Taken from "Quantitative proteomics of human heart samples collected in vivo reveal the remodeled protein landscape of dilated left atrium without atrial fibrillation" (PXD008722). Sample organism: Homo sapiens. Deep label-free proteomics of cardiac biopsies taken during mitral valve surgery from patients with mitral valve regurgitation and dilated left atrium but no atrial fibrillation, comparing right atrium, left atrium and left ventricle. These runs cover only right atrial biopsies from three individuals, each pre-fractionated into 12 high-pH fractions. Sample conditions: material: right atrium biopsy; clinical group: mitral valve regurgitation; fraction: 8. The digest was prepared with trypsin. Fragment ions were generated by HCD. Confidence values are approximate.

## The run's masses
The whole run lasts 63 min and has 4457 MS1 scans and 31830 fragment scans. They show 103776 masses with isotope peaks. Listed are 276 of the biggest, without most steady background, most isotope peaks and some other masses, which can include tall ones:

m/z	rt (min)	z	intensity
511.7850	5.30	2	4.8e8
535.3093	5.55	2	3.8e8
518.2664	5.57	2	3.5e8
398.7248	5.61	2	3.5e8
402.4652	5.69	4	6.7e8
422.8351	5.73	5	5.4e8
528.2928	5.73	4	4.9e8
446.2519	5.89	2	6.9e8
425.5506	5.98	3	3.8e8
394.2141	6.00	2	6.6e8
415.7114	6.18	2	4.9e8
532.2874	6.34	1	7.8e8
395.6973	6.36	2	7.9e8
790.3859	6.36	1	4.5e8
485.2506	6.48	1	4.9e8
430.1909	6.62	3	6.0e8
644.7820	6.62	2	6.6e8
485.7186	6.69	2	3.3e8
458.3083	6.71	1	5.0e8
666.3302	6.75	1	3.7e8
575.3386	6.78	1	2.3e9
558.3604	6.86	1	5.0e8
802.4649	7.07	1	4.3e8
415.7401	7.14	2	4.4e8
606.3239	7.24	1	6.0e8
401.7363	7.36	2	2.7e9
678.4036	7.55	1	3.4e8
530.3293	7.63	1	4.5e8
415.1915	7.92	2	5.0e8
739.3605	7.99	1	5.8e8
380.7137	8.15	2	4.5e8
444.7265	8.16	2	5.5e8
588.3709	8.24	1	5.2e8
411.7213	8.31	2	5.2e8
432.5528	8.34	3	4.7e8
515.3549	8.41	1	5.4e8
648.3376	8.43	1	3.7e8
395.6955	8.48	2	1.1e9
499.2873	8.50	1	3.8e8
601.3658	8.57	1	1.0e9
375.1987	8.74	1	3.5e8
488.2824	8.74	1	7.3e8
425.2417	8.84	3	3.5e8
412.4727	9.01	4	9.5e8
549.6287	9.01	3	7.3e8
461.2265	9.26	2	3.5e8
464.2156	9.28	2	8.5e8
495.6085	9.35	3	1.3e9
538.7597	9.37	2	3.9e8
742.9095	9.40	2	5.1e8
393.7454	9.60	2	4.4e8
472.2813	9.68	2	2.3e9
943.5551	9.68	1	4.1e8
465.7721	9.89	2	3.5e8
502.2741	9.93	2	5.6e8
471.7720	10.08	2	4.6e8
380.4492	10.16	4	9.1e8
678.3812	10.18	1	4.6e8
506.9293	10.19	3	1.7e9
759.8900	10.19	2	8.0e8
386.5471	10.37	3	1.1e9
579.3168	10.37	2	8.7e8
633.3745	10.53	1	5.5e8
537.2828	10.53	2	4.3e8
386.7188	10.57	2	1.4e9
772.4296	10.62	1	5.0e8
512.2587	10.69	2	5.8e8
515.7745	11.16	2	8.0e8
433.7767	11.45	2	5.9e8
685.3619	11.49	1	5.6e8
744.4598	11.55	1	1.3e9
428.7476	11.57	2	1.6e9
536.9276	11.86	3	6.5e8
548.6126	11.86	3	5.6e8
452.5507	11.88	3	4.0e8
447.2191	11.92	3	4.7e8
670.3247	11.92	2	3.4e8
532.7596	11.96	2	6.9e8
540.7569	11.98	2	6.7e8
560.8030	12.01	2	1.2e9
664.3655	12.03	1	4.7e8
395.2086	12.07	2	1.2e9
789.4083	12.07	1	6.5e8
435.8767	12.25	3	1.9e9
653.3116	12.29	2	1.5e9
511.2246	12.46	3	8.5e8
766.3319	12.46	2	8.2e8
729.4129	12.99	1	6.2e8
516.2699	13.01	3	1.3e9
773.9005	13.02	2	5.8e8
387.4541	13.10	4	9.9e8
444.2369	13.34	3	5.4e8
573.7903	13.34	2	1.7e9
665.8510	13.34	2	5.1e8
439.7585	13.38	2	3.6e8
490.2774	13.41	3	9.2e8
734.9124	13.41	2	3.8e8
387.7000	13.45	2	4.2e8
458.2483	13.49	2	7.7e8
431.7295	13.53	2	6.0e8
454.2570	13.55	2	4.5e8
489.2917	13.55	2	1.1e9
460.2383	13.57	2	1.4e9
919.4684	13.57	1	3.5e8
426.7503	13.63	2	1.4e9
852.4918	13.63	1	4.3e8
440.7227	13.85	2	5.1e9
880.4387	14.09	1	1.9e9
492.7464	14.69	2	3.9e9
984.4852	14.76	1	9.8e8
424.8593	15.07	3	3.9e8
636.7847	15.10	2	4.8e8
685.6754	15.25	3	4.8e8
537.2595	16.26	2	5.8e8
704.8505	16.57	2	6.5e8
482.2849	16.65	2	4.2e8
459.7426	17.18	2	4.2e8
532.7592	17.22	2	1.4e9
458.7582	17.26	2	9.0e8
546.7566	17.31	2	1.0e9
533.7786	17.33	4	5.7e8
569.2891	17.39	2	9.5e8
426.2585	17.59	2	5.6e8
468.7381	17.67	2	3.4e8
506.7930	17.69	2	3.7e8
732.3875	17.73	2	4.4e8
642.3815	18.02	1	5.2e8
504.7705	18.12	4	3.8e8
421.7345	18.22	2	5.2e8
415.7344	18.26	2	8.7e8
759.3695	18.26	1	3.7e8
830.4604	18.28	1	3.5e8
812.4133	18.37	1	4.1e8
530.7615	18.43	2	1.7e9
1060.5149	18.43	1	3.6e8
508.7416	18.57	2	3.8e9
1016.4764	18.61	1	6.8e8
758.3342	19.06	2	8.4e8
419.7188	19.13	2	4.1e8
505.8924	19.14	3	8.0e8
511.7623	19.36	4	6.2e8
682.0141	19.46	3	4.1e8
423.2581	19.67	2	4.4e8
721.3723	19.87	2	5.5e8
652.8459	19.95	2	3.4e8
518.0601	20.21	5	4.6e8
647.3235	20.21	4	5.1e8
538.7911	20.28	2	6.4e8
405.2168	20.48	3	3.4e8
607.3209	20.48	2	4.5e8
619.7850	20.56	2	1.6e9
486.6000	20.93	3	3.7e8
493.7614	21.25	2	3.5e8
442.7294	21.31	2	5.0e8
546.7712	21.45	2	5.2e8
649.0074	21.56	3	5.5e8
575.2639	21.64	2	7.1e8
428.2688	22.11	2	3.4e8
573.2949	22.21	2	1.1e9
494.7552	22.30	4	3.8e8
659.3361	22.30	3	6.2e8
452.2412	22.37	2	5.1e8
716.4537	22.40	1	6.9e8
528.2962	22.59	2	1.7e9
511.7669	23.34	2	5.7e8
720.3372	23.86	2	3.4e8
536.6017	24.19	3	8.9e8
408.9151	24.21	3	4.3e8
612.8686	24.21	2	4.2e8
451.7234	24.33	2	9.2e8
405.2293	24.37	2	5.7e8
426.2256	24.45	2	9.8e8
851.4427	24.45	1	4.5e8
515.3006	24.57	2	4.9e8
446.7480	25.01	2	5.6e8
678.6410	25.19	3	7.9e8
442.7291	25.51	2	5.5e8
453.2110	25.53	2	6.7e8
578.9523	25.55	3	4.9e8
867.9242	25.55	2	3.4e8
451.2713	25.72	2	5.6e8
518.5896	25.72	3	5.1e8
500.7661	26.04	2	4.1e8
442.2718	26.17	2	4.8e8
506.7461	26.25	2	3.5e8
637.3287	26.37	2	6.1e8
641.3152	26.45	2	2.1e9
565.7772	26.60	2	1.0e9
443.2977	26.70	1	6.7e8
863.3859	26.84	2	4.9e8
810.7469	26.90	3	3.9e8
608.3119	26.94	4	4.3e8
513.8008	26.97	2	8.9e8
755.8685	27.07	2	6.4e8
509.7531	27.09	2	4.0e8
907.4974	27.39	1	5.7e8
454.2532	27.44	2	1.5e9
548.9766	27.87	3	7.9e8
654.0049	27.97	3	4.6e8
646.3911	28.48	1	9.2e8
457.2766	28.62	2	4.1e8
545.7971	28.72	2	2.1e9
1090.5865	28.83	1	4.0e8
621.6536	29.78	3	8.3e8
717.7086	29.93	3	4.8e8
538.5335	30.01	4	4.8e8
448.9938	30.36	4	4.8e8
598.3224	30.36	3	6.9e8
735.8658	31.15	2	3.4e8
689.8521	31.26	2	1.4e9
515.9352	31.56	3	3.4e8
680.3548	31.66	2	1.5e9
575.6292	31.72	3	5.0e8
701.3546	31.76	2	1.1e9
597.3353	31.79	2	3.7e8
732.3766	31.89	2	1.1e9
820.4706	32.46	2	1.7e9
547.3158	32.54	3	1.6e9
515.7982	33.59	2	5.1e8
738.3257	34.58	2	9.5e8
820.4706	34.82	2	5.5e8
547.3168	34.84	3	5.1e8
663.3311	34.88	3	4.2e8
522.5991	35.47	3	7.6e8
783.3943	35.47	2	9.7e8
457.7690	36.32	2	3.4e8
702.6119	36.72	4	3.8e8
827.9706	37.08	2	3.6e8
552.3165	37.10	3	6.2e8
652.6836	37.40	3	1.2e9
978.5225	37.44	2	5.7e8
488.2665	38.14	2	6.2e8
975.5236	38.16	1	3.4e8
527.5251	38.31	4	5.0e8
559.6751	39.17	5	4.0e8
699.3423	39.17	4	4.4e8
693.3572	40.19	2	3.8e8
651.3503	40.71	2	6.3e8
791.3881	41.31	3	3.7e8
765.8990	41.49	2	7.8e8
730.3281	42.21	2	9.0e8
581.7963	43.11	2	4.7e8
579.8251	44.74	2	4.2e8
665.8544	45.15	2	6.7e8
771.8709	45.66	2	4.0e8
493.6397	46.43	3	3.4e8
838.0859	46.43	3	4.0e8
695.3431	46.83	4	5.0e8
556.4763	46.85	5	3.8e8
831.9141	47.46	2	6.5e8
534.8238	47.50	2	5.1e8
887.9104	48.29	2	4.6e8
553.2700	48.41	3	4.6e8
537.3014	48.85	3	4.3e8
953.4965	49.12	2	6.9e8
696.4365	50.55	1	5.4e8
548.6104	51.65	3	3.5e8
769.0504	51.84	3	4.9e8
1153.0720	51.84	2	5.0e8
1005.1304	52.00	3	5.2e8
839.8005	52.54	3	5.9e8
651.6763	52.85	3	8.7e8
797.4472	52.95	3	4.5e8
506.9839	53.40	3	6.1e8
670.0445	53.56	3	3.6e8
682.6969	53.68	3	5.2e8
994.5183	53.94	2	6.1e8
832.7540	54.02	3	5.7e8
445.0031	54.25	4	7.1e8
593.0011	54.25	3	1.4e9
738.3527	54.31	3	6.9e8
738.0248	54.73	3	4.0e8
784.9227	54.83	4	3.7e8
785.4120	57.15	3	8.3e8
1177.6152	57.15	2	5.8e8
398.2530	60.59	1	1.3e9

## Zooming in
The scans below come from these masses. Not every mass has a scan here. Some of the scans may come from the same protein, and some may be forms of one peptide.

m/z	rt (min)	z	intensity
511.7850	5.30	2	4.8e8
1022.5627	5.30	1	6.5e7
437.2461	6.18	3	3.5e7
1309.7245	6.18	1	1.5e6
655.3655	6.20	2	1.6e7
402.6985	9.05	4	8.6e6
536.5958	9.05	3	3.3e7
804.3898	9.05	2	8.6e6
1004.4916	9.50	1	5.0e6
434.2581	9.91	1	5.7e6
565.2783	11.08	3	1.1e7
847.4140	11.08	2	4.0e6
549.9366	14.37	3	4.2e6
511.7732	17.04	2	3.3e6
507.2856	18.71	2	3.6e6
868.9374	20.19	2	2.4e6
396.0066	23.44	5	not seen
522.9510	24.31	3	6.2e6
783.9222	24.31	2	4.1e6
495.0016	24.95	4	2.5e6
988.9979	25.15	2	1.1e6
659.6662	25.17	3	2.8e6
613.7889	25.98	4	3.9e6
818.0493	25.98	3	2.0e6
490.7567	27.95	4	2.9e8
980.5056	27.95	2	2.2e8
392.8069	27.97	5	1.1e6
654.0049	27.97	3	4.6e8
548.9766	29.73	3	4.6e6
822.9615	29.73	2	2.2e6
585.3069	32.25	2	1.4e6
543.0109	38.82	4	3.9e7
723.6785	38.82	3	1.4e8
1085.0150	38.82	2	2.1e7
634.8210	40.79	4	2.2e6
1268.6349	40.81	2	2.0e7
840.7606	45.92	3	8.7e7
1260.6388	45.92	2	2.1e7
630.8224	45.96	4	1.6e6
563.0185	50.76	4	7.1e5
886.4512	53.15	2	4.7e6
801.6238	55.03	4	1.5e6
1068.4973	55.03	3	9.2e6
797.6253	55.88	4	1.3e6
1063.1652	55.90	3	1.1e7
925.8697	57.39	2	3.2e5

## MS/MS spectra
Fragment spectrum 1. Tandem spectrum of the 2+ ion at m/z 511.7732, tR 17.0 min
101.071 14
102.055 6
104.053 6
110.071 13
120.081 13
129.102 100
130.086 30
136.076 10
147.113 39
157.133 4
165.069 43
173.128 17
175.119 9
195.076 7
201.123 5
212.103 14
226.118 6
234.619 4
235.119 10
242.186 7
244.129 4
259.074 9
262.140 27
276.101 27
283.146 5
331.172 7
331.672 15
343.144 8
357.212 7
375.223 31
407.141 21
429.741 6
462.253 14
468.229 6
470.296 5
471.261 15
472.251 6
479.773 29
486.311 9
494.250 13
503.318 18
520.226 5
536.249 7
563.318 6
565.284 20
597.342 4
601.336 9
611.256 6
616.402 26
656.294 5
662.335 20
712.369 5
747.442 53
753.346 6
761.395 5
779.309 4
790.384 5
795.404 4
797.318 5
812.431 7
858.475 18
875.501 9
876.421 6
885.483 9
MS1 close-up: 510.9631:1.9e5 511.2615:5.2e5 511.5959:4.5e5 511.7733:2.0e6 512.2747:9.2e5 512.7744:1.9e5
Fragment matches:
101.071: Imm-Q
104.053: Imm-M
129.102: y1-H2O
130.086: y1-NH3
147.113: y1
212.103: b2-CH4SO
244.129: y2-H2O
259.074: b2-NH3
262.140: y2
276.101: b2
343.144: b3-CH4SO
357.212: y3-H2O
375.223: y3
407.141: b3
429.741: y7-NH3²⁺
470.296: internal-LKLD
479.773: prec-CH4SO²⁺
486.311: internal-MLKL
503.318: y4
520.226: b4
616.402: y5
747.442: y6
812.431: b7-CH4SO
858.475: y7-NH3
875.501: y7
Putative peptide: M(ox)QMLKLDK
Match probability: 0.99
From: Tropomyosin alpha-1 chain (TPM1, P09493) (or a close relative)

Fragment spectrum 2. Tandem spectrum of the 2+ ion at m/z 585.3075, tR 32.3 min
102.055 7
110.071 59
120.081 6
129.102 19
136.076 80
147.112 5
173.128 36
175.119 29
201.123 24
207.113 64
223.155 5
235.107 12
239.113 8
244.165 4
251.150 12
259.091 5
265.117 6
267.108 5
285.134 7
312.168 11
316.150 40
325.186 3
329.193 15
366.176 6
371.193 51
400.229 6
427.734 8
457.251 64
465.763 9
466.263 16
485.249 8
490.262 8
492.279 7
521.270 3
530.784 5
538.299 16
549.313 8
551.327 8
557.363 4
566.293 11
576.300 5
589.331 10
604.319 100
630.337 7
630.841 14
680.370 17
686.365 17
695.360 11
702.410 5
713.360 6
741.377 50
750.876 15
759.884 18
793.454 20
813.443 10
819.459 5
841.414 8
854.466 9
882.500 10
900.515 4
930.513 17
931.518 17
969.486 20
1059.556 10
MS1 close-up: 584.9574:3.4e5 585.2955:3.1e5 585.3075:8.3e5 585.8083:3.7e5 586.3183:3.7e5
Fragment matches:
110.071: Imm-H
120.081: Imm-F
173.128: a2
175.119: y1
201.123: b2
223.155: internal-LH-CO
251.150: internal-LH
285.134: internal-HF
312.168: y3-NH3
316.150: b3
329.193: y3
366.176: internal-DLH
371.193: y7²⁺
400.229: y4
427.734: y8²⁺
457.251: y5
485.249: y9²⁺
538.299: a5
566.293: b5
576.300: prec-H2O²⁺
604.319: y6
713.360: b6
741.377: y7
841.414: b8
854.466: y8
969.486: y9
Putative peptide: SLDLHFGAPGR
Match probability: 0.99
From: Obscurin-like protein 1 (OBSL1, O75147)

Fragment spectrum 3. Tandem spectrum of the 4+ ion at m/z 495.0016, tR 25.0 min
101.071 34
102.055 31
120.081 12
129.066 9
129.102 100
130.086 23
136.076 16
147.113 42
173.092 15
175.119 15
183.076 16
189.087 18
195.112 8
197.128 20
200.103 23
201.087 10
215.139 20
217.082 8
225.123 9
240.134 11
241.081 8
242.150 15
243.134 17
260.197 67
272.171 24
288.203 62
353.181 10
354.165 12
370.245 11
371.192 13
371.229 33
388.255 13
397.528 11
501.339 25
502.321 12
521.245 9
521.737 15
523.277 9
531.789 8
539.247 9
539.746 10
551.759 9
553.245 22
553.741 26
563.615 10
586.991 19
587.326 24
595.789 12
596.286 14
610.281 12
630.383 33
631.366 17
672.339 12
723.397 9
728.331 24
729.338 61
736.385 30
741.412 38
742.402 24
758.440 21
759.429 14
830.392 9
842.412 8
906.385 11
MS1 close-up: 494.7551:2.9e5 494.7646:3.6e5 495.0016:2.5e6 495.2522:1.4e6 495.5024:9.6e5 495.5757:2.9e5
Fragment matches:
101.071: Imm-Q
102.055: Imm-E
129.102: y1-H2O
130.086: y1-NH3
147.113: y1
173.092: a2
183.076: b2-H2O
201.087: b2
260.197: y2
353.181: internal-EIQ-H2O
370.245: y3-H2O
371.192: internal-EIQ
371.229: y3-NH3
388.255: y3
501.339: y4
553.741: b9²⁺
610.281: b10²⁺
630.383: y5
741.412: y6-NH3
758.440: y6
830.392: b7
Putative peptide: AQ(deam)KDEEKM(ox)EIQEIQLK
Match probability: 0.55
Also possible: AQKDEEKM(ox)EIQ(deam)EIQLK - 0.15; something else - 0.30
From: Tropomyosin alpha-1 chain (TPM1, P09493), if the peptide is right

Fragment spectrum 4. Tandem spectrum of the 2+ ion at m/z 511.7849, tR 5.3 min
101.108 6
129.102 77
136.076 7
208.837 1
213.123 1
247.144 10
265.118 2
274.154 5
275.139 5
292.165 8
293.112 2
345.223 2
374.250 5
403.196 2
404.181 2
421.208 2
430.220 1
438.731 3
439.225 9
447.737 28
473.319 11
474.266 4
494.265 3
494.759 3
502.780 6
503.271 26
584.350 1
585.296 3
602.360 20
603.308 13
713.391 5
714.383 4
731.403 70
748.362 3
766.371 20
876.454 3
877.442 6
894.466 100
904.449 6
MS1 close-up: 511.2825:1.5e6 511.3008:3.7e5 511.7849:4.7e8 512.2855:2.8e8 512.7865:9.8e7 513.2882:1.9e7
Fragment matches:
101.108: a1
129.102: y1-H2O
136.076: Imm-Y
265.118: internal-YE-CO
274.154: b2-H2O
275.139: b2-NH3
292.165: b2
293.112: internal-YE
374.250: y3
403.196: b3-H2O
404.181: b3-NH3
421.208: b3
430.220: b7-NH3²⁺
438.731: b7²⁺
439.225: y7-NH3²⁺
447.737: y7²⁺
473.319: y4
502.780: prec-H2O²⁺
503.271: prec-NH3²⁺
584.350: y5-H2O
602.360: y5
713.391: y6-H2O
714.383: y6-NH3
731.403: y6
876.454: b7
877.442: y7-NH3
894.466: y7
Putative peptide: KYEEVARK
Match probability: 0.99
From: Tropomyosin alpha-1 chain (TPM1, P09493) (or a close relative)

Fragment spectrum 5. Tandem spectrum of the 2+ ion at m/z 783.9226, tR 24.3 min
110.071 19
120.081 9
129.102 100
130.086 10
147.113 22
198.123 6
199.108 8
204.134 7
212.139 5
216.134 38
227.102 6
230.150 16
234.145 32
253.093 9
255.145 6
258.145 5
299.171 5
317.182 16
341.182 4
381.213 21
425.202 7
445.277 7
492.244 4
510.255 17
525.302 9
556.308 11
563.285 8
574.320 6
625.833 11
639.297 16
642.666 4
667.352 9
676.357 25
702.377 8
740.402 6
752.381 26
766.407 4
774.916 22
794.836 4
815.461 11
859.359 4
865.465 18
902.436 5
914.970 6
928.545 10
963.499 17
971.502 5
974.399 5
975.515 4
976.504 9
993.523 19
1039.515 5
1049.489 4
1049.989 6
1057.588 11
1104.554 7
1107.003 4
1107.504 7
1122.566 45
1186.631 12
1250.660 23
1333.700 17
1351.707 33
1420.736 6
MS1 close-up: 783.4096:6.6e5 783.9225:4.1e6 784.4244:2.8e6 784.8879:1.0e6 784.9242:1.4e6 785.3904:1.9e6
Fragment matches:
120.081: Imm-F
129.102: y1-H2O
130.086: y1-NH3
147.113: y1
198.123: b2-H2O
199.108: b2-NH3
212.139: internal-KT-H2O
216.134: b2
230.150: internal-KT
234.145: y2
258.145: internal-KE
299.171: b3-H2O
317.182: b3
381.213: y3
445.277: b4
492.244: y4-H2O
510.255: y4
556.308: b5-H2O
574.320: b5
625.833: y10²⁺
639.297: y5
667.352: b11²⁺
676.357: y11²⁺
702.377: b6
740.402: y12²⁺
752.381: y6
774.916: prec-H2O²⁺
815.461: b7
865.465: y7
928.545: b8
975.515: y8-H2O
976.504: y8-NH3
993.523: y8
1057.588: b9
1104.554: y9-H2O
1122.566: y9
1186.631: b10
1250.660: y10
1333.700: b11
1351.707: y11
1420.736: b12
Putative peptide: SKTKEQILEEFSK
Match probability: 0.99
From: Heterogeneous nuclear ribonucleoprotein Q (SYNCRIP, O60506)

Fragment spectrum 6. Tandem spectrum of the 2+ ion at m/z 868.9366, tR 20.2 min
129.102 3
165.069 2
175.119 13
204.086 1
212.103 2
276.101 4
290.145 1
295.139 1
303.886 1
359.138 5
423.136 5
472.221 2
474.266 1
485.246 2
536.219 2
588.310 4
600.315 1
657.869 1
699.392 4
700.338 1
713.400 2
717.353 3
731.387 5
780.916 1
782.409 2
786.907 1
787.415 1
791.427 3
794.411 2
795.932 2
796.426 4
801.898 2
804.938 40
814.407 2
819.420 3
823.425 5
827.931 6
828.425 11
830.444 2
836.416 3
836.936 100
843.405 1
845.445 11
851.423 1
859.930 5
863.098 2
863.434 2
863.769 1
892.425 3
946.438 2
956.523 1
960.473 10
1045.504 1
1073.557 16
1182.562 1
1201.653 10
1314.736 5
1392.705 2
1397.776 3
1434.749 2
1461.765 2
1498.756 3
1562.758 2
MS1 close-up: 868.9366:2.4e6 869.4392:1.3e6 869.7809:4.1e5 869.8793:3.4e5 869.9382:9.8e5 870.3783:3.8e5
Fragment matches:
175.119: y1
212.103: b2-CH4SO
276.101: b2
290.145: y2
359.138: b3-CH4SO
423.136: b3
472.221: b4-CH4SO
474.266: y4
536.219: b4
588.310: y5
600.315: b5-CH4SO
657.869: y11²⁺
699.392: y12-CH4SO²⁺
713.400: b6-CH4SO
717.353: y6
731.387: y12²⁺
786.907: y13-NH3²⁺
787.415: y13-NH3²⁺ M+1
828.425: y7-NH3
836.936: prec-CH4SO²⁺
845.445: y7
859.930: prec-H2O²⁺
892.425: b7
956.523: b8-CH4SO
960.473: y8
1073.557: y9
1201.653: y10
1314.736: y11
1397.776: y12-CH4SO
1461.765: y12
1498.756: b13-CH4SO
1562.758: b13
Putative peptide: M(ox)QM(ox)LKLDKENAIDR
Match probability: 0.50
Also possible: M(ox)QM(ox)LKLDKENALDR - 0.50
From: Tropomyosin alpha-1 chain (TPM1, P09493) (or a close relative)

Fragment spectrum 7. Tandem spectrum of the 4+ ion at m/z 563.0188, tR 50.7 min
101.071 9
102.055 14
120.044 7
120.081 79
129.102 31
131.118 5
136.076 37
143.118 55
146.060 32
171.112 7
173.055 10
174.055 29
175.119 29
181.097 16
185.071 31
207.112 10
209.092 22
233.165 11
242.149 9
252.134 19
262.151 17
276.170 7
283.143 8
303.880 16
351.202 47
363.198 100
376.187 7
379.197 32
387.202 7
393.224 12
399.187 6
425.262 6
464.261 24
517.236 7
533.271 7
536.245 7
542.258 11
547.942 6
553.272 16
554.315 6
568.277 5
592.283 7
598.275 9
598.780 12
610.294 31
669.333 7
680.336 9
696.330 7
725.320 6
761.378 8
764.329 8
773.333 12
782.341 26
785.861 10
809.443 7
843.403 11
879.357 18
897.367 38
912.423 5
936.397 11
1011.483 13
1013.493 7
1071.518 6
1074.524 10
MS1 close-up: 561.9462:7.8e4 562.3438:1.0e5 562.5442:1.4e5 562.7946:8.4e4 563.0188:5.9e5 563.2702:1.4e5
Fragment matches:
101.071: a1
102.055: Imm-E
120.081: b2-H2O²⁺
136.076: Imm-Y
175.119: y1
542.258: y13³⁺
773.333: y6
936.397: y7
Putative peptide: QKGYFFIEGELYC(cam)ETHAR via the M+1 peak
Match probability: 0.40
Also possible: something else - 0.60
From: PDZ and LIM domain protein 3 (PDLIM3, Q53GG5), if the peptide is right

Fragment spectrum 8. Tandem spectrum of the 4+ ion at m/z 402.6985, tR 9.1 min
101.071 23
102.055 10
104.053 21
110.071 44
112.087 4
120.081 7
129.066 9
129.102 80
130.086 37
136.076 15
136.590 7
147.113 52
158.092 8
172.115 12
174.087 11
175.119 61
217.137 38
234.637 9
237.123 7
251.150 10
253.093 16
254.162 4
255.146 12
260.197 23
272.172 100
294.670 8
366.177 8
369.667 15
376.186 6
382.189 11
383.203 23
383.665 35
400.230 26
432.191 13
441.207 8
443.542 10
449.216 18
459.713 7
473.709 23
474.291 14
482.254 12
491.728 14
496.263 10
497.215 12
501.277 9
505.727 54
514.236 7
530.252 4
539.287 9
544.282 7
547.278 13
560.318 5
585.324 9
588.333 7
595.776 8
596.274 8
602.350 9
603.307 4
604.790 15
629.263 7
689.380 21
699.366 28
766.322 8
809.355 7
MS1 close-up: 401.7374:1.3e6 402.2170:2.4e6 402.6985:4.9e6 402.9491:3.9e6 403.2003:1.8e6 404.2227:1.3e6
Fragment matches:
101.071: Imm-Q
102.055: Imm-E
104.053: Imm-M
110.071: Imm-H
112.087: Imm-R-NH3
136.590: y2²⁺
158.092: y1-NH3
175.119: y1
217.137: a2
251.150: internal-LH
253.093: internal-HD
254.162: y2-H2O
255.146: y2-NH3
272.172: y2
366.177: internal-LHD
382.189: b3
383.203: y3-NH3
400.230: y3
441.207: b7²⁺
497.215: b4
501.277: y4
505.727: b8²⁺
514.236: internal-NRNE
547.278: y9-H2O²⁺
595.776: b10-H2O²⁺
596.274: b10-H2O²⁺ M+1
604.790: y10-H2O²⁺
Putative peptide: MLHDNRNEPTQPR
Match probability: 0.99
From: PDZ and LIM domain protein 3 (PDLIM3, Q53GG5)

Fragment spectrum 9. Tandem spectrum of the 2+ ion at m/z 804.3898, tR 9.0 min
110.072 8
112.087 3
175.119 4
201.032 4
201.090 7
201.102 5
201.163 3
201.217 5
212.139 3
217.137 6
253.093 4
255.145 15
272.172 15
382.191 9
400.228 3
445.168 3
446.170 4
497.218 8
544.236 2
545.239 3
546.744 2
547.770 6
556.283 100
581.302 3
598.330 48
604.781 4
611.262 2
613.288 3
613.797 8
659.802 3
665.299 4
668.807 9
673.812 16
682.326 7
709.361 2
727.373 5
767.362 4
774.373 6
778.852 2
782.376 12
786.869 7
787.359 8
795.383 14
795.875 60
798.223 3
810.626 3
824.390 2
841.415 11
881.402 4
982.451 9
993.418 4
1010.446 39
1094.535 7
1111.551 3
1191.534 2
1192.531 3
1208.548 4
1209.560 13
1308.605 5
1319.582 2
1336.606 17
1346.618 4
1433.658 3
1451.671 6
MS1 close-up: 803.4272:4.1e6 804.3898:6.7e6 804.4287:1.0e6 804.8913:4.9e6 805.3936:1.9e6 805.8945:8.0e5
The same neutral mass as scan 8, in a different charge state and at about the same time. Recurring here: that scan's b3, b4, y1, y2 and y3.
Fragment matches:
110.072: Imm-H
112.087: Imm-R-NH3
175.119: y1
217.137: a2
253.093: internal-HD
255.145: y2-NH3
272.172: y2
382.191: b3
400.228: y3
497.218: b4
547.770: y9-NH3²⁺
556.283: y9²⁺
581.302: y5-NH3
598.330: y5
604.781: b10²⁺
611.262: b5
613.797: y10²⁺
659.802: b11-H2O²⁺
668.807: b11²⁺
673.812: y11-NH3²⁺
682.326: y11²⁺
709.361: y6-H2O
727.373: y6
767.362: b6
795.383: prec-H2O²⁺
795.875: prec-NH3²⁺
824.390: y7-NH3
841.415: y7
881.402: b7
982.451: a8
993.418: b8-NH3
1010.446: b8
1094.535: y9-NH3
1111.551: y9
1208.548: b10
1209.560: y10-NH3
1308.605: a11
1319.582: b11-NH3
1336.606: b11
1346.618: y11-NH3
1433.658: b12
Putative peptide: MLHDNRNEPTQPR
Match probability: 0.99
From: PDZ and LIM domain protein 3 (PDLIM3, Q53GG5)

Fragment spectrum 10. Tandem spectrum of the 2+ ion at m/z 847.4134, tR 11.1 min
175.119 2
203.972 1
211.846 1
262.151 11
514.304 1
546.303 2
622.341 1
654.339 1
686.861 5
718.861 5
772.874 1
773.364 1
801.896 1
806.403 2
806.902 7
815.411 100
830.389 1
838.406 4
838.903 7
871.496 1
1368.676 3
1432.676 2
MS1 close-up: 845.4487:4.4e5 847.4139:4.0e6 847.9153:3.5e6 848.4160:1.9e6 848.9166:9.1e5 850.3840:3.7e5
Fragment matches:
175.119: y1
262.151: y2
514.304: y9-CH4SO²⁺
546.303: y9²⁺
622.341: y11-CH4SO²⁺
654.339: y11²⁺
686.861: y12-CH4SO²⁺
718.861: y12²⁺
815.411: prec-CH4SO²⁺
838.406: prec-H2O²⁺
838.903: prec-NH3²⁺
871.496: y8-CH4SO
1368.676: b13-CH4SO
1432.676: b13
Putative peptide: AADESERGM(ox)KVIESR
Match probability: 0.90
From: Tropomyosin alpha-1 chain (TPM1, P09493)

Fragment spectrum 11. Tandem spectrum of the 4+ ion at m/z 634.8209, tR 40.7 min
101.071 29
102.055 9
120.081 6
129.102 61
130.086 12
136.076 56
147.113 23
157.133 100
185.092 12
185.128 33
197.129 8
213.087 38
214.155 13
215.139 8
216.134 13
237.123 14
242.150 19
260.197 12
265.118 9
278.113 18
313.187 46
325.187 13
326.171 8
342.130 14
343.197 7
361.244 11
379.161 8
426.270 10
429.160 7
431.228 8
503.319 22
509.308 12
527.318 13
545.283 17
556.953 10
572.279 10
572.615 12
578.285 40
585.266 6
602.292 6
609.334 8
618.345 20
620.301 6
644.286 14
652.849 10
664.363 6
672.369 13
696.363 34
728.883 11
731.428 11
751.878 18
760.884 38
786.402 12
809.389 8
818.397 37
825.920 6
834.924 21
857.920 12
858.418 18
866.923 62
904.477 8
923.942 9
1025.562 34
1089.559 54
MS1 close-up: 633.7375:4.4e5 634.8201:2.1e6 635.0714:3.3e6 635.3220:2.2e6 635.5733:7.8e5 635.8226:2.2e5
Fragment matches:
101.071: Imm-Q
102.055: Imm-E
129.102: y1-H2O
130.086: y1-NH3
136.076: Imm-Y
147.113: y1
157.133: a2
185.092: internal-PD-CO
185.128: b2
197.129: internal-LT-H2O
213.087: internal-PD
214.155: internal-IQ-CO
215.139: internal-LT
216.134: internal-SK
237.123: internal-TY-CO
242.150: internal-IQ
260.197: y2
265.118: internal-TY
278.113: internal-YN
313.187: b3
325.187: internal-QLT-H2O
342.130: internal-PDE
343.197: internal-QLT
361.244: y3
379.161: internal-TYN
426.270: b4
429.160: internal-PDES
503.319: y5
509.308: b5-H2O
527.318: b5
545.283: y10²⁺
578.285: y16³⁺
609.334: y11²⁺
618.345: y6
644.286: internal-PDESSK
652.849: y12²⁺
664.363: y13-CH4SO²⁺
672.369: b6-H2O
696.363: y13²⁺
728.883: y14-CH4SO²⁺
731.428: y7
751.878: y14-H2O²⁺
760.884: y14²⁺
786.402: y15-CH4SO²⁺
809.389: y15-H2O²⁺
818.397: y15²⁺
834.924: y16-CH4SO²⁺
857.920: y16-H2O²⁺
858.418: y16-NH3²⁺
866.923: y16²⁺
923.942: y17²⁺
1025.562: y10-CH4SO
1089.559: y10
Putative peptide: AIQLTYNPDESSKPNM(ox)IDAATLK
Match probability: 0.99
From: Fibrinogen gamma chain (FGG, P02679)

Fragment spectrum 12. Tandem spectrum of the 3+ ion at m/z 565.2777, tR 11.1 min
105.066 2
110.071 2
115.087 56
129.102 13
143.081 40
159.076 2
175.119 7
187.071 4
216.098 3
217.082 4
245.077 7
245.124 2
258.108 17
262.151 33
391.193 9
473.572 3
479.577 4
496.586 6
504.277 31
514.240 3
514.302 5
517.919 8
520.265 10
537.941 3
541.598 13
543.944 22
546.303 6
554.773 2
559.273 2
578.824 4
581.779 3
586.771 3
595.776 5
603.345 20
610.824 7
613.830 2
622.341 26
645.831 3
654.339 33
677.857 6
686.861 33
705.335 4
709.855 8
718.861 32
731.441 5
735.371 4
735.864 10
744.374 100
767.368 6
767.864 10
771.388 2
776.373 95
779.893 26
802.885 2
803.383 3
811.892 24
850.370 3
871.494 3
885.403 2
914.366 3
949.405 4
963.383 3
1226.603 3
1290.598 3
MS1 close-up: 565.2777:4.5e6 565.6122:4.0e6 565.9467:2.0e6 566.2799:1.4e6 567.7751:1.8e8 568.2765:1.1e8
Same neutral mass as scan 10, in a different charge state and at about the same time. The peaks in common include that scan's y1, y2, y9²⁺, y11²⁺ and y12²⁺.
Fragment matches:
115.087: a2
143.081: b2
159.076: internal-AD-CO
175.119: y1
187.071: internal-AD
217.082: internal-ES
245.077: internal-DE
245.124: y2-NH3
258.108: b3
262.151: y2
391.193: y3
479.577: y12³⁺
504.277: y4
514.302: y9-CH4SO²⁺
517.919: y13³⁺
541.598: y14³⁺
543.944: prec-CH4SO³⁺
546.303: y9²⁺
559.273: prec-H2O³⁺
578.824: y10-CH4SO²⁺
586.771: b11-H2O²⁺
595.776: b11²⁺
603.345: y5
610.824: y10²⁺
622.341: y11-CH4SO²⁺
645.831: y11-NH3²⁺
654.339: y11²⁺
686.861: y12-CH4SO²⁺
709.855: y12-H2O²⁺
718.861: y12²⁺
731.441: y6
744.374: y13-CH4SO²⁺
767.368: y13-H2O²⁺
767.864: y13-NH3²⁺
776.373: y13²⁺
779.893: y14-CH4SO²⁺
802.885: y14-H2O²⁺
803.383: y14-NH3²⁺
811.892: y14²⁺
871.494: y8-CH4SO
963.383: b9
Putative peptide: AADESERGM(ox)KVIESR
Match probability: 0.99
From: Tropomyosin alpha-1 chain (TPM1, P09493)

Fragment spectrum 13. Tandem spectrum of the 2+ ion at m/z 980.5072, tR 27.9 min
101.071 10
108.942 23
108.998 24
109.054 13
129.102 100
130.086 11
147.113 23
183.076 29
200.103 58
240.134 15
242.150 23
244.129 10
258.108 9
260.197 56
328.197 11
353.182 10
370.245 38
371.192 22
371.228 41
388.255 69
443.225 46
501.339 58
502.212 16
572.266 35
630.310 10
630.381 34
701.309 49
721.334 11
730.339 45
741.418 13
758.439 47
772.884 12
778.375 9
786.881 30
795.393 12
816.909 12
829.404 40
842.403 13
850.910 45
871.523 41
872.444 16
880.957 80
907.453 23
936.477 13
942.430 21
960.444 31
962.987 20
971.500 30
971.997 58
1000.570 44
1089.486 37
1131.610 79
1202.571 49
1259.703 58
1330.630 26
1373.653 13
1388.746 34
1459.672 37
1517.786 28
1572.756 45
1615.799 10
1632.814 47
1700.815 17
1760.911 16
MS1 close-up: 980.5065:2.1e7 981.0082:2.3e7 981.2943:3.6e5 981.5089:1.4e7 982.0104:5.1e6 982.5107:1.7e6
Fragment matches:
101.071: Imm-Q
129.102: y1-H2O
130.086: y1-NH3
147.113: y1
183.076: b2-NH3
200.103: b2
242.150: internal-IQ
244.129: internal-KD
258.108: internal-QE
260.197: y2
328.197: b3
353.182: internal-EIQ-H2O
370.245: y3-H2O
371.192: internal-EIQ
371.228: y3-NH3
388.255: y3
443.225: b4
501.339: y4
502.212: internal-KDEE
572.266: b5
630.381: y5
701.309: b6
721.334: b12-H2O²⁺
730.339: b12²⁺
741.418: y6-NH3
758.439: y6
778.375: b13-NH3²⁺
786.881: b13²⁺
816.909: y13²⁺
829.404: b7
842.403: b14-NH3²⁺
850.910: b14²⁺
871.523: y7
872.444: y14-NH3²⁺
880.957: y14²⁺
907.453: b15²⁺
936.477: y15-NH3²⁺
942.430: b8-H2O
960.444: b8
971.500: prec-H2O²⁺
971.997: prec-NH3²⁺
1000.570: y8
1089.486: b9
1131.610: y9
1202.571: b10
1259.703: y10
1330.630: b11
1388.746: y11
1459.672: b12
1517.786: y12
1572.756: b13
1615.799: y13-NH3
1632.814: y13
1700.815: b14
1760.911: y14
Putative peptide: AQKDEEKMEIQEIQLK
Match probability: 0.99
From: Tropomyosin alpha-1 chain (TPM1, P09493)

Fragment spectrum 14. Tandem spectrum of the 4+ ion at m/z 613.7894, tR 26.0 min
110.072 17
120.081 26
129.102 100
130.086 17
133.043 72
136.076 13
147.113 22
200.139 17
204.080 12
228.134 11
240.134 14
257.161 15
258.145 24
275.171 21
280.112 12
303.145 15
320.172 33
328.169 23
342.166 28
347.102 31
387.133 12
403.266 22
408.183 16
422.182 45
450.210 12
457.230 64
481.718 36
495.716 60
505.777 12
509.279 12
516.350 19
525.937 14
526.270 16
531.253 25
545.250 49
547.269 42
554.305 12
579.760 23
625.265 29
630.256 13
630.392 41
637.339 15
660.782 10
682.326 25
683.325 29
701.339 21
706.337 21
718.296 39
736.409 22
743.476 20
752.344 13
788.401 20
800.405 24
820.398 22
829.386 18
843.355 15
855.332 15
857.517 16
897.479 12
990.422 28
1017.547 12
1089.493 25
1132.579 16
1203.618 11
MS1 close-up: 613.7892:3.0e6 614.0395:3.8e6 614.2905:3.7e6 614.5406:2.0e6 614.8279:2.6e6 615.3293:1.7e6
Fragment matches:
110.072: Imm-H
120.081: Imm-F
129.102: y1-H2O
130.086: y1-NH3
133.043: Imm-C(cam)
136.076: Imm-Y
147.113: y1
200.139: internal-NL-CO
228.134: internal-NL
257.161: y2-H2O
258.145: y2-NH3
275.171: y2
303.145: b2-NH3
320.172: b2
342.166: b5²⁺
347.102: internal-C(cam)AD
387.133: internal-PEC(cam)
403.266: y3
422.182: b6²⁺
457.230: b3
495.716: b7²⁺
509.279: y8²⁺
516.350: y4
545.250: b8²⁺
625.265: b9²⁺
630.392: y5
660.782: b10²⁺
682.326: y11²⁺
683.325: b5
718.296: b11²⁺
743.476: y6
843.355: b6
855.332: b13²⁺
857.517: y7
990.422: b7
1017.547: y8
1089.493: b8
1132.579: y9
1203.618: y10
Putative peptide: YRHPEC(cam)FVC(cam)ADC(cam)NLNLKQK
Match probability: 0.99
From: PDZ and LIM domain protein 3 (PDLIM3, Q53GG5)

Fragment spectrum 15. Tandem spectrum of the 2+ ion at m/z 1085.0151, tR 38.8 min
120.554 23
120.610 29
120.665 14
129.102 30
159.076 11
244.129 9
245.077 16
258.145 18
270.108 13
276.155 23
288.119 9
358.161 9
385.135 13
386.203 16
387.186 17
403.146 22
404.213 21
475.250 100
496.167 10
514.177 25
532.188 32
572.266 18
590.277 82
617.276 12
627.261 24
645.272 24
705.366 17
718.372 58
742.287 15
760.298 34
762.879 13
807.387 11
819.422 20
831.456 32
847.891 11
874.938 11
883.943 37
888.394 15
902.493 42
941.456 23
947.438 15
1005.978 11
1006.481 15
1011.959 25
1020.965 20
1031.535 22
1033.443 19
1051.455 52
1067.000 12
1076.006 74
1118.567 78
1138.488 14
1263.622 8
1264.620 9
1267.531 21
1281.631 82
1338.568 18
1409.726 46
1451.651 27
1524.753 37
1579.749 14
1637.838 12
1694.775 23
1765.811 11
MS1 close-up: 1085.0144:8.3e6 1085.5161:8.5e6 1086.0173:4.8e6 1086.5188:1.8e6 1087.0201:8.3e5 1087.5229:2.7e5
Fragment matches:
129.102: y1-H2O
159.076: b2
244.129: internal-DK
245.077: internal-ED
258.145: y2-H2O
270.108: b3-H2O
276.155: y2
288.119: b3
358.161: internal-DEL
385.135: b4-H2O
386.203: y3-H2O
387.186: y3-NH3
403.146: b4
404.213: y3
475.250: y4
514.177: b5-H2O
532.188: b5
572.266: y5-H2O
590.277: y5
617.276: a6
627.261: b6-H2O
645.272: b6
705.366: y12²⁺
718.372: y6
742.287: b7-H2O
760.298: b7
762.879: y13²⁺
819.422: y14²⁺
831.456: y7
847.891: b15²⁺
874.938: y15-H2O²⁺
883.943: y15²⁺
888.394: b8
902.493: y8
941.456: y16²⁺
947.438: b17²⁺
1005.978: y17²⁺
1006.481: y17²⁺ M+1
1011.959: b18²⁺
1031.535: y9
1033.443: b9-H2O
1051.455: b9
1076.006: prec-H2O²⁺
1118.567: y10
1138.488: b10
1263.622: y11-H2O
1264.620: y11-H2O M+1
1267.531: b11
1281.631: y11
1338.568: b12
1409.726: y12
1451.651: b13
1524.753: y13
1579.749: b14
1637.838: y14
1694.775: b15
1765.811: b16
Putative peptide: GTEDELDKYSEALKDAQEK
Match probability: 0.99
From: Tropomyosin alpha-1 chain (TPM1, P09493) (or a close relative)

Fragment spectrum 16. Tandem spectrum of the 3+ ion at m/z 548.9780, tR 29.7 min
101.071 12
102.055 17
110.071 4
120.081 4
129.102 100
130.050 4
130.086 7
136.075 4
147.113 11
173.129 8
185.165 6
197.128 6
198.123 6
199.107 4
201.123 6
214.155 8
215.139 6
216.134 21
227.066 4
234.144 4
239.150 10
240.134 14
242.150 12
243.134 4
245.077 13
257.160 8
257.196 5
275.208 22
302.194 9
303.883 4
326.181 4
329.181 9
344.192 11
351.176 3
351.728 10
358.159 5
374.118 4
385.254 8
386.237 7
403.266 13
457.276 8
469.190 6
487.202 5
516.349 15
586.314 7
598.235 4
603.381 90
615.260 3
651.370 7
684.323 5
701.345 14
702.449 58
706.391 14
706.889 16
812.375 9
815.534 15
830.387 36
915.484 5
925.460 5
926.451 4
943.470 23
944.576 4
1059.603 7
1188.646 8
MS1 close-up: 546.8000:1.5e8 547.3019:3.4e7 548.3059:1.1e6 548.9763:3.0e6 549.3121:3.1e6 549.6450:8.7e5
Fragment matches:
101.071: Imm-Q
102.055: Imm-E
129.102: y1-H2O
130.086: y1-NH3
147.113: y1
173.129: internal-SL-CO
198.123: b2-H2O
199.107: b2-NH3
201.123: internal-SL
214.155: internal-QL-CO
215.139: internal-LE-CO
216.134: b2
227.066: internal-ED-H2O
242.150: internal-QL
243.134: internal-LE
245.077: internal-ED
257.160: internal-KQ
257.196: y2-H2O
275.208: y2
302.194: y5²⁺
326.181: b3-H2O
329.181: internal-SLQ
344.192: b3
351.176: b6²⁺
351.728: y6²⁺
358.159: internal-LED
374.118: internal-EDE
385.254: y3-H2O
386.237: y3-NH3
403.266: y3
457.276: b4
487.202: internal-LEDE
516.349: y4
586.314: b5
603.381: y5
651.370: y11²⁺
684.323: b6-NH3
701.345: b6
702.449: y6
706.391: y12-H2O²⁺
706.889: y12-NH3²⁺
812.375: b7-H2O
815.534: y7
830.387: b7
925.460: b8-H2O
926.451: b8-NH3
943.470: b8
944.576: y8
1059.603: y9
1188.646: y10
Putative peptide: SKQLEDELVSLQKK
Match probability: 0.99
From: Tropomyosin alpha-1 chain (TPM1, P09493)

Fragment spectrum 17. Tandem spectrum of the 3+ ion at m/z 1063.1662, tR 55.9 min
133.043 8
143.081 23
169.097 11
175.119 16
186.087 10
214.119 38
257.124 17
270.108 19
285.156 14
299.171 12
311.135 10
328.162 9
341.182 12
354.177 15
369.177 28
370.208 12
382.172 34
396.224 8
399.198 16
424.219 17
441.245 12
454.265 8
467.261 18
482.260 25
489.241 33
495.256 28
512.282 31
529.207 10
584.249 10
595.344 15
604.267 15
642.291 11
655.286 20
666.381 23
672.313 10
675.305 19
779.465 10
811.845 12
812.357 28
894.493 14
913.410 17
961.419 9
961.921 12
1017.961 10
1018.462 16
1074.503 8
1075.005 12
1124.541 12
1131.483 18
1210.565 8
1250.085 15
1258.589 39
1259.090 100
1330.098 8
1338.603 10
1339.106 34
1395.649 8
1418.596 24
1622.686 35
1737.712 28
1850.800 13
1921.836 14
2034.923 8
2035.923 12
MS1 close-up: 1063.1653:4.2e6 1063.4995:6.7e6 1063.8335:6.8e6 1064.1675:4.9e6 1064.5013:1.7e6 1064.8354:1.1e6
Fragment matches:
133.043: Imm-C(cam)
143.081: b2
175.119: y1
186.087: internal-AN
214.119: b3
257.124: internal-AAN
270.108: internal-PGD
285.156: b4
299.171: internal-ANL
328.162: internal-AAAN
369.177: internal-PGDV
370.208: internal-AANL
382.172: b5-NH3
399.198: b5
482.260: internal-PGDVI
489.241: y4
495.256: b6-NH3
512.282: b6
595.344: internal-PGDVIL
604.267: y5
655.286: b7-NH3
672.313: b7
675.305: y6
811.845: y15²⁺
812.357: y7
913.410: y8
961.419: y18²⁺
961.921: y18²⁺ M+1
1017.961: y19²⁺
1018.462: y19²⁺ M+1
1074.503: y20²⁺
1075.005: y20²⁺ M+1
1131.483: y10
1250.085: y24-NH3²⁺
1258.589: y24²⁺
1259.090: y24²⁺ M+1
1330.098: y25-NH3²⁺
1338.603: y25²⁺
1418.596: y13
1622.686: y15
1737.712: y16
1850.800: y17
1921.836: y18
2034.923: y19
2035.923: y19 M+1
Putative peptide: AAAANLC(cam)PGDVILAIDGFGTESMTHADAQDR
Match probability: 0.99
From: PDZ and LIM domain protein 3 (PDLIM3, Q53GG5)

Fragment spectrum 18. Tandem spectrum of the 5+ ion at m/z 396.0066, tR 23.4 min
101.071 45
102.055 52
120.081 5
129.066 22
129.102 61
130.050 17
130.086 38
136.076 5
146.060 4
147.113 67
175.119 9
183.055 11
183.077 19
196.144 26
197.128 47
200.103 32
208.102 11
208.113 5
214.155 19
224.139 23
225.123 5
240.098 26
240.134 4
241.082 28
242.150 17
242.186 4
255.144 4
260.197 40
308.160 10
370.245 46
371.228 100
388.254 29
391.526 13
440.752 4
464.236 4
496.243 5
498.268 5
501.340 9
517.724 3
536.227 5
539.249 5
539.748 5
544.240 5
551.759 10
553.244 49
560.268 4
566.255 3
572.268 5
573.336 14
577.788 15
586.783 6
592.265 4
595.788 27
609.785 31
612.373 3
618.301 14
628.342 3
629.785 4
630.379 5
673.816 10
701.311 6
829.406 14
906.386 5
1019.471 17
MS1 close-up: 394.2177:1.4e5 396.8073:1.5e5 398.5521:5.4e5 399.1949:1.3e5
Relative to scan 13, this peptide measures about 16.00 Da heavier. Shared peaks include that scan's b5, b6, b7, y1, y2, y3, y4 and y5.
Fragment matches:
101.071: Imm-Q
102.055: Imm-E
129.102: y1-H2O
130.086: y1-NH3
147.113: y1
183.077: b2-NH3
200.103: b2
214.155: internal-IQ-CO
242.150: internal-IQ
242.186: y2-H2O
260.197: y2
370.245: y3-H2O
371.228: y3-NH3
388.254: y3
501.340: y4
544.240: b9-H2O²⁺
553.244: b9²⁺
572.268: b5
609.785: b10²⁺
612.373: y5-H2O
630.379: y5
673.816: b11²⁺
701.311: b6
829.406: b7
Putative peptide: AQKDEEKM(ox)EIQEIQLK
Match probability: 0.99
From: Tropomyosin alpha-1 chain (TPM1, P09493)

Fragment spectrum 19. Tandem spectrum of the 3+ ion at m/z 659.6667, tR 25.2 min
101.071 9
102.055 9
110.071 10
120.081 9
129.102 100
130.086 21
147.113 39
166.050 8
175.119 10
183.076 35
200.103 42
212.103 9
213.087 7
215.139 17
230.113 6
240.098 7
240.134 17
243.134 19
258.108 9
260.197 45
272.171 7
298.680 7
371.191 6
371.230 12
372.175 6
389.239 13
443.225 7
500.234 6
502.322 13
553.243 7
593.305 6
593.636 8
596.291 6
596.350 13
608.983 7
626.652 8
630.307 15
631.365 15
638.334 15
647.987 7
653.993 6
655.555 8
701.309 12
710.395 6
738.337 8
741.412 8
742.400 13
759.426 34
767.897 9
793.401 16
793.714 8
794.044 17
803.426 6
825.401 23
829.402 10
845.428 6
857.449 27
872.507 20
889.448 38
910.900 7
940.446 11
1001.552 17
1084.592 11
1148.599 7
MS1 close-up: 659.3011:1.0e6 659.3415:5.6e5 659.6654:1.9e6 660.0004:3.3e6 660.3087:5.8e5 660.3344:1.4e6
Relative to scan 18, the neutral mass is about 0.98 Da heavier. Shared peaks include scan 18's b2, b6, b7, b9²⁺, y1 and y2. Moved by the same mass: that scan's y3 to 389.239, y4 to 502.322, y5 to 631.365.
Fragment matches:
101.071: Imm-Q
102.055: Imm-E
129.102: y1-H2O
130.086: y1-NH3
147.113: y1
183.076: b2-NH3
200.103: b2
215.139: internal-EI-CO
230.113: internal-QE-CO
240.098: internal-QE-H2O
243.134: internal-EI
258.108: internal-QE
260.197: y2
371.191: internal-EIQ
371.230: y3-H2O
372.175: internal-EIQ(deam)
389.239: y3
443.225: b4
500.234: internal-EIQE
502.322: y4
553.243: b9²⁺
593.305: y14³⁺
593.636: y14³⁺ M+1
631.365: y5
638.334: prec-CH4SO³⁺
653.993: prec-NH3³⁺
701.309: b6
738.337: b12²⁺
741.412: y6-H2O
742.400: y6-NH3
759.426: y6
793.401: y13-CH4SO²⁺
825.401: y13²⁺
829.402: b7
857.449: y14-CH4SO²⁺
872.507: y7
889.448: y14²⁺
1001.552: y8
1084.592: y9-CH4SO
Putative peptide: AQKDEEKM(ox)EIQEIQ(deam)LK
Match probability: 0.99
From: Tropomyosin alpha-1 chain (TPM1, P09493)

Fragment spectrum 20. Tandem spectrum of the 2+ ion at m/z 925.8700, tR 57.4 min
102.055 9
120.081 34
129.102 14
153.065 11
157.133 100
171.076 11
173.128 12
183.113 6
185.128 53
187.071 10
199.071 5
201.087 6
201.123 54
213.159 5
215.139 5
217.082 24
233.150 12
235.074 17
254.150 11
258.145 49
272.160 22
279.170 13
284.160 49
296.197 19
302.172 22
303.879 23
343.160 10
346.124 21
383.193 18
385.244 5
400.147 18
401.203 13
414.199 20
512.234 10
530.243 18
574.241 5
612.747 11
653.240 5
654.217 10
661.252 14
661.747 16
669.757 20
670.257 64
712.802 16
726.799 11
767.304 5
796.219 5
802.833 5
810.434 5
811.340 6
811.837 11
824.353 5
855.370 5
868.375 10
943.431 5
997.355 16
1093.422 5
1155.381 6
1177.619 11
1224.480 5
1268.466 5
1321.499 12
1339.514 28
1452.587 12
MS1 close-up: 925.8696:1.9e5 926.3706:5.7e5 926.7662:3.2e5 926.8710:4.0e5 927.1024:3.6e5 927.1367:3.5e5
Fragment matches: none made
Putative peptide: no reliable match

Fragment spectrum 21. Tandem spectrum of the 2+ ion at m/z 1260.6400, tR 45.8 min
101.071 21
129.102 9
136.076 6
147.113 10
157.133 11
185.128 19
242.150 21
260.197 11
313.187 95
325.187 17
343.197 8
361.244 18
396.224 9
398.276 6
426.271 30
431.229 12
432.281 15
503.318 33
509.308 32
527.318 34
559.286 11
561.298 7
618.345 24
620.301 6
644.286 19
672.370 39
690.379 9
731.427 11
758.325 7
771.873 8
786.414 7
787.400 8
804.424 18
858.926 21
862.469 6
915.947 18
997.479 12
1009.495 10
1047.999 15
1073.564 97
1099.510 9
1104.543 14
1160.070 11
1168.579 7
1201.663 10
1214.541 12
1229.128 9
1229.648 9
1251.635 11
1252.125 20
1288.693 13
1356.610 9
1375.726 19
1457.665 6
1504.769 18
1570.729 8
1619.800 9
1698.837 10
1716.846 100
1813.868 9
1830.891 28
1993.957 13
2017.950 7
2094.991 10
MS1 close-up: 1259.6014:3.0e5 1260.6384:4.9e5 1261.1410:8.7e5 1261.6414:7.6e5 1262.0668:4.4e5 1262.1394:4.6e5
Compared with scan 11, this peptide measures about 15.99 Da lighter. Recurring here: scan 11's b4, b5, y1, y2, y3, y5, y6 and y7. Shifted by that mass, divided by the ion's charge: scan 11's y10 to 1073.564, y16²⁺ to 858.926, y17²⁺ to 915.947.
Fragment matches:
101.071: Imm-Q
129.102: y1-H2O
136.076: Imm-Y
147.113: y1
157.133: a2
185.128: b2
242.150: internal-IQ
260.197: y2
313.187: b3
325.187: internal-QLT-H2O
343.197: internal-QLT
361.244: y3
398.276: a4
426.271: b4
432.281: y4
503.318: y5
509.308: b5-H2O
527.318: b5
618.345: y6
644.286: internal-PDESSK
672.370: b6-H2O
690.379: b6
731.427: y7
786.414: b7-H2O
787.400: b7-NH3
804.424: b7
858.926: y16²⁺
862.469: y8
915.947: y17²⁺
997.479: y18²⁺
1047.999: y19²⁺
1073.564: y10
1104.543: y20²⁺
1160.070: y21-NH3²⁺
1168.579: y21²⁺
1201.663: y11
1251.635: prec-H2O²⁺
1252.125: prec-NH3²⁺
1288.693: y12
1375.726: y13
1504.769: y14
1619.800: y15
1698.837: y16-H2O
1716.846: y16
1813.868: y17-NH3
1830.891: y17
1993.957: y18
2017.950: b18
2094.991: y19
Putative peptide: AIQLTYNPDESSKPNMIDAATLK
Match probability: 0.99
From: Fibrinogen gamma chain (FGG, P02679)

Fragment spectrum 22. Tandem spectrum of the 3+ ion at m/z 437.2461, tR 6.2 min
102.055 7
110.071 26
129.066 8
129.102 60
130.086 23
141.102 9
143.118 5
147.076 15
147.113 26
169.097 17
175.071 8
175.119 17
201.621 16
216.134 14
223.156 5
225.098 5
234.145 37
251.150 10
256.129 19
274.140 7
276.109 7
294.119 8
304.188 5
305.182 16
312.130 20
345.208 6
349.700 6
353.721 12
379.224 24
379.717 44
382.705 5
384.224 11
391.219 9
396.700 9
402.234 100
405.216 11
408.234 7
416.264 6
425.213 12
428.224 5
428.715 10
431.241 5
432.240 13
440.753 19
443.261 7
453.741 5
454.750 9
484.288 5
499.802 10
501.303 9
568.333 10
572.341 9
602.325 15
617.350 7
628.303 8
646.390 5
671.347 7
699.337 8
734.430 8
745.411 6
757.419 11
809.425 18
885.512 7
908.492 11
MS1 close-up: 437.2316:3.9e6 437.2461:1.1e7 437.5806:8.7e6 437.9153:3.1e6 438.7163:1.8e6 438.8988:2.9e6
Fragment matches:
110.071: Imm-H
129.102: y1-H2O
130.086: y1-NH3
141.102: internal-PA-CO
147.076: a2
147.113: y1
169.097: internal-PA
175.071: b2
201.621: y4²⁺
216.134: y2-H2O
223.156: internal-HL-CO
225.098: internal-SH
234.145: y2
251.150: internal-HL
256.129: internal-PAS
294.119: b3-H2O
305.182: y3
312.130: b3
379.224: y11³⁺
384.224: y4-H2O
396.700: b8-NH3²⁺
402.234: y4
405.216: b8²⁺
408.234: y12³⁺
425.213: b4
431.241: prec-H2O³⁺
443.261: y9²⁺
454.750: b9²⁺
499.802: y10²⁺
501.303: y5
568.333: y11²⁺
572.341: y6
757.419: y8
809.425: b8
885.512: y9
908.492: b9
Putative peptide: SSHLKGQAVPASK
Match probability: 0.99
From: Synaptopodin (SYNPO, Q8N3V7)

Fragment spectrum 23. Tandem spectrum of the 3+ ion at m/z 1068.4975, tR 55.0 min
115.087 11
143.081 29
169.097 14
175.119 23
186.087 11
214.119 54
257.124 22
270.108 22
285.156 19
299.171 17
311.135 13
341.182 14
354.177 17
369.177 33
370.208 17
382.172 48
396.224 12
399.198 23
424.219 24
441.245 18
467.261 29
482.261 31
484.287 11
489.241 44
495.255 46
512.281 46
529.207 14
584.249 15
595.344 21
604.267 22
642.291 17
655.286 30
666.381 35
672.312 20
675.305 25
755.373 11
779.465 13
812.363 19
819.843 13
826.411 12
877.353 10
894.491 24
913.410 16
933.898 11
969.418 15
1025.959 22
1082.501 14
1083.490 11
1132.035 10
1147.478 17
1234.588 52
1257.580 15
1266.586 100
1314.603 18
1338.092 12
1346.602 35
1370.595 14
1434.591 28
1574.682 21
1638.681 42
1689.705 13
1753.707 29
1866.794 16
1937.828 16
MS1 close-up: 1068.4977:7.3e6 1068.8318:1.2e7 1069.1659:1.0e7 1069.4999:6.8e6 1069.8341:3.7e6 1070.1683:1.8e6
Against scan 17, this peptide measures about 15.99 Da heavier. Shared peaks include scan 17's b6, b7, y1, y4, y5, y6, y7 and y8. Shifted by that mass, divided by the ion's charge: that scan's y10 to 1147.478, y13 to 1434.591, y15 to 1638.681, y15²⁺ to 819.843, y16 to 1753.707.
Fragment matches:
115.087: a2
143.081: b2
175.119: y1
186.087: internal-AN
214.119: b3
257.124: internal-AAN
270.108: internal-PGD
285.156: b4
299.171: internal-ANL
369.177: internal-PGDV
370.208: internal-AANL
382.172: b5-NH3
399.198: b5
482.261: internal-PGDVI
484.287: a6
489.241: y4
495.255: b6-NH3
512.281: b6
595.344: internal-PGDVIL
604.267: y5
655.286: b7-NH3
672.312: b7
675.305: y6
812.363: y7
819.843: y15²⁺
877.353: y16²⁺
913.410: y8
933.898: y17²⁺
969.418: y18²⁺
1025.959: y19²⁺
1082.501: y20²⁺
1132.035: y21²⁺
1147.478: y10
1234.588: y24-CH4SO²⁺
1257.580: y24-H2O²⁺
1266.586: y24²⁺
1314.603: y25-CH4SO²⁺
1338.092: y25-NH3²⁺
1346.602: y25²⁺
1370.595: y13-CH4SO
1434.591: y13
1574.682: y15-CH4SO
1638.681: y15
1689.705: y16-CH4SO
1753.707: y16
1866.794: y17
1937.828: y18
Putative peptide: AAAANLC(cam)PGDVILAIDGFGTESM(ox)THADAQDR
Match probability: 0.99
From: PDZ and LIM domain protein 3 (PDLIM3, Q53GG5)

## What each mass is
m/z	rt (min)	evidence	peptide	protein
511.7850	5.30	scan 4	KYEEVARK	TPM1 (or a close relative)
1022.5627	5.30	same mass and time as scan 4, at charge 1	KYEEVARK	TPM1 (or a close relative)
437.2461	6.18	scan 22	SSHLKGQAVPASK	SYNPO
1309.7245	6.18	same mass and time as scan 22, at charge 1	SSHLKGQAVPASK	SYNPO
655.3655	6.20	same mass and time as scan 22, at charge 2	SSHLKGQAVPASK	SYNPO
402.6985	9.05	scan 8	MLHDNRNEPTQPR	PDLIM3
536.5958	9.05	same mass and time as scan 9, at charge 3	MLHDNRNEPTQPR	PDLIM3
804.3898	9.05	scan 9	MLHDNRNEPTQPR	PDLIM3
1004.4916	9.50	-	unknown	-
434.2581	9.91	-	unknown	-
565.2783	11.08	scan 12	AADESERGM(ox)KVIESR	TPM1
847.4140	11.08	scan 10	AADESERGM(ox)KVIESR	TPM1
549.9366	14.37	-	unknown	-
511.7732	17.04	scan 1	M(ox)QMLKLDK	TPM1 (or a close relative)
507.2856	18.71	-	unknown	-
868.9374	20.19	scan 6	M(ox)QM(ox)LKLDKENAIDR (I or L uncertain)	TPM1 (or a close relative)
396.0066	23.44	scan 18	AQKDEEKM(ox)EIQEIQLK	TPM1
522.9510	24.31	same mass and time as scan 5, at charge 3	SKTKEQILEEFSK	SYNCRIP
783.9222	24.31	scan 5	SKTKEQILEEFSK	SYNCRIP
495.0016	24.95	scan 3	AQ(deam)KDEEKM(ox)EIQEIQLK (uncertain)	TPM1, if the peptide is right
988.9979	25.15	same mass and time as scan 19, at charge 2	AQKDEEKM(ox)EIQEIQ(deam)LK	TPM1
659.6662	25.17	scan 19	AQKDEEKM(ox)EIQEIQ(deam)LK	TPM1
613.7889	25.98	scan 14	YRHPEC(cam)FVC(cam)ADC(cam)NLNLKQK	PDLIM3
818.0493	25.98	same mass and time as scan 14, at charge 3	YRHPEC(cam)FVC(cam)ADC(cam)NLNLKQK	PDLIM3
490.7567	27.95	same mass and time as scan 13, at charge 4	AQKDEEKMEIQEIQLK	TPM1
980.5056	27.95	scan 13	AQKDEEKMEIQEIQLK	TPM1
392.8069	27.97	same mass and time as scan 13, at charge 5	AQKDEEKMEIQEIQLK	TPM1
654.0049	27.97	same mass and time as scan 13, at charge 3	AQKDEEKMEIQEIQLK	TPM1
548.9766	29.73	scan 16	SKQLEDELVSLQKK	TPM1
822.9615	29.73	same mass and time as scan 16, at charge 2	SKQLEDELVSLQKK	TPM1
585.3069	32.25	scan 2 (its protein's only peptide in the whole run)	SLDLHFGAPGR	OBSL1 (rests on one peptide)
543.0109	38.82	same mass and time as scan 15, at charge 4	GTEDELDKYSEALKDAQEK	TPM1 (or a close relative)
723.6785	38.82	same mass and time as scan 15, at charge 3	GTEDELDKYSEALKDAQEK	TPM1 (or a close relative)
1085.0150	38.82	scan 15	GTEDELDKYSEALKDAQEK	TPM1 (or a close relative)
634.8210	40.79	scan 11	AIQLTYNPDESSKPNM(ox)IDAATLK	FGG
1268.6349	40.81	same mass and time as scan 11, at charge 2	AIQLTYNPDESSKPNM(ox)IDAATLK	FGG
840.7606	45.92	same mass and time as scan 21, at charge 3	AIQLTYNPDESSKPNMIDAATLK	FGG
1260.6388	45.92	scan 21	AIQLTYNPDESSKPNMIDAATLK	FGG
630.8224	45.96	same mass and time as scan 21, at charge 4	AIQLTYNPDESSKPNMIDAATLK	FGG
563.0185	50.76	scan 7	QKGYFFIEGELYC(cam)ETHAR via the M+1 peak (only a guess)	PDLIM3, if the peptide is right
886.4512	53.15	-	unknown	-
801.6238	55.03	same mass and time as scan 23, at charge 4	AAAANLC(cam)PGDVILAIDGFGTESM(ox)THADAQDR	PDLIM3
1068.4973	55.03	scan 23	AAAANLC(cam)PGDVILAIDGFGTESM(ox)THADAQDR	PDLIM3
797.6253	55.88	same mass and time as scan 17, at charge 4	AAAANLC(cam)PGDVILAIDGFGTESMTHADAQDR	PDLIM3
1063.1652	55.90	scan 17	AAAANLC(cam)PGDVILAIDGFGTESMTHADAQDR	PDLIM3
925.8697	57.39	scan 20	unknown	-

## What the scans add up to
- Scans 1, 4, 6, 10, 12, 13, 15, 16, 18 and 19: 7 peptides of Tropomyosin alpha-1 chain (TPM1, P09493). These scans cover residues 8-21, 36-49, 52-70, 119-149 and 161-168 of its 284 residues. 4 of the peptides could also come from a close relative. Scan 3 may belong here too.
- Scans 8, 9, 14, 17 and 23: 3 peptides of PDZ and LIM domain protein 3 (PDLIM3, Q53GG5). These scans cover residues 38-68, 236-248 and 312-330 of its 364 residues. Scan 7 may belong here too.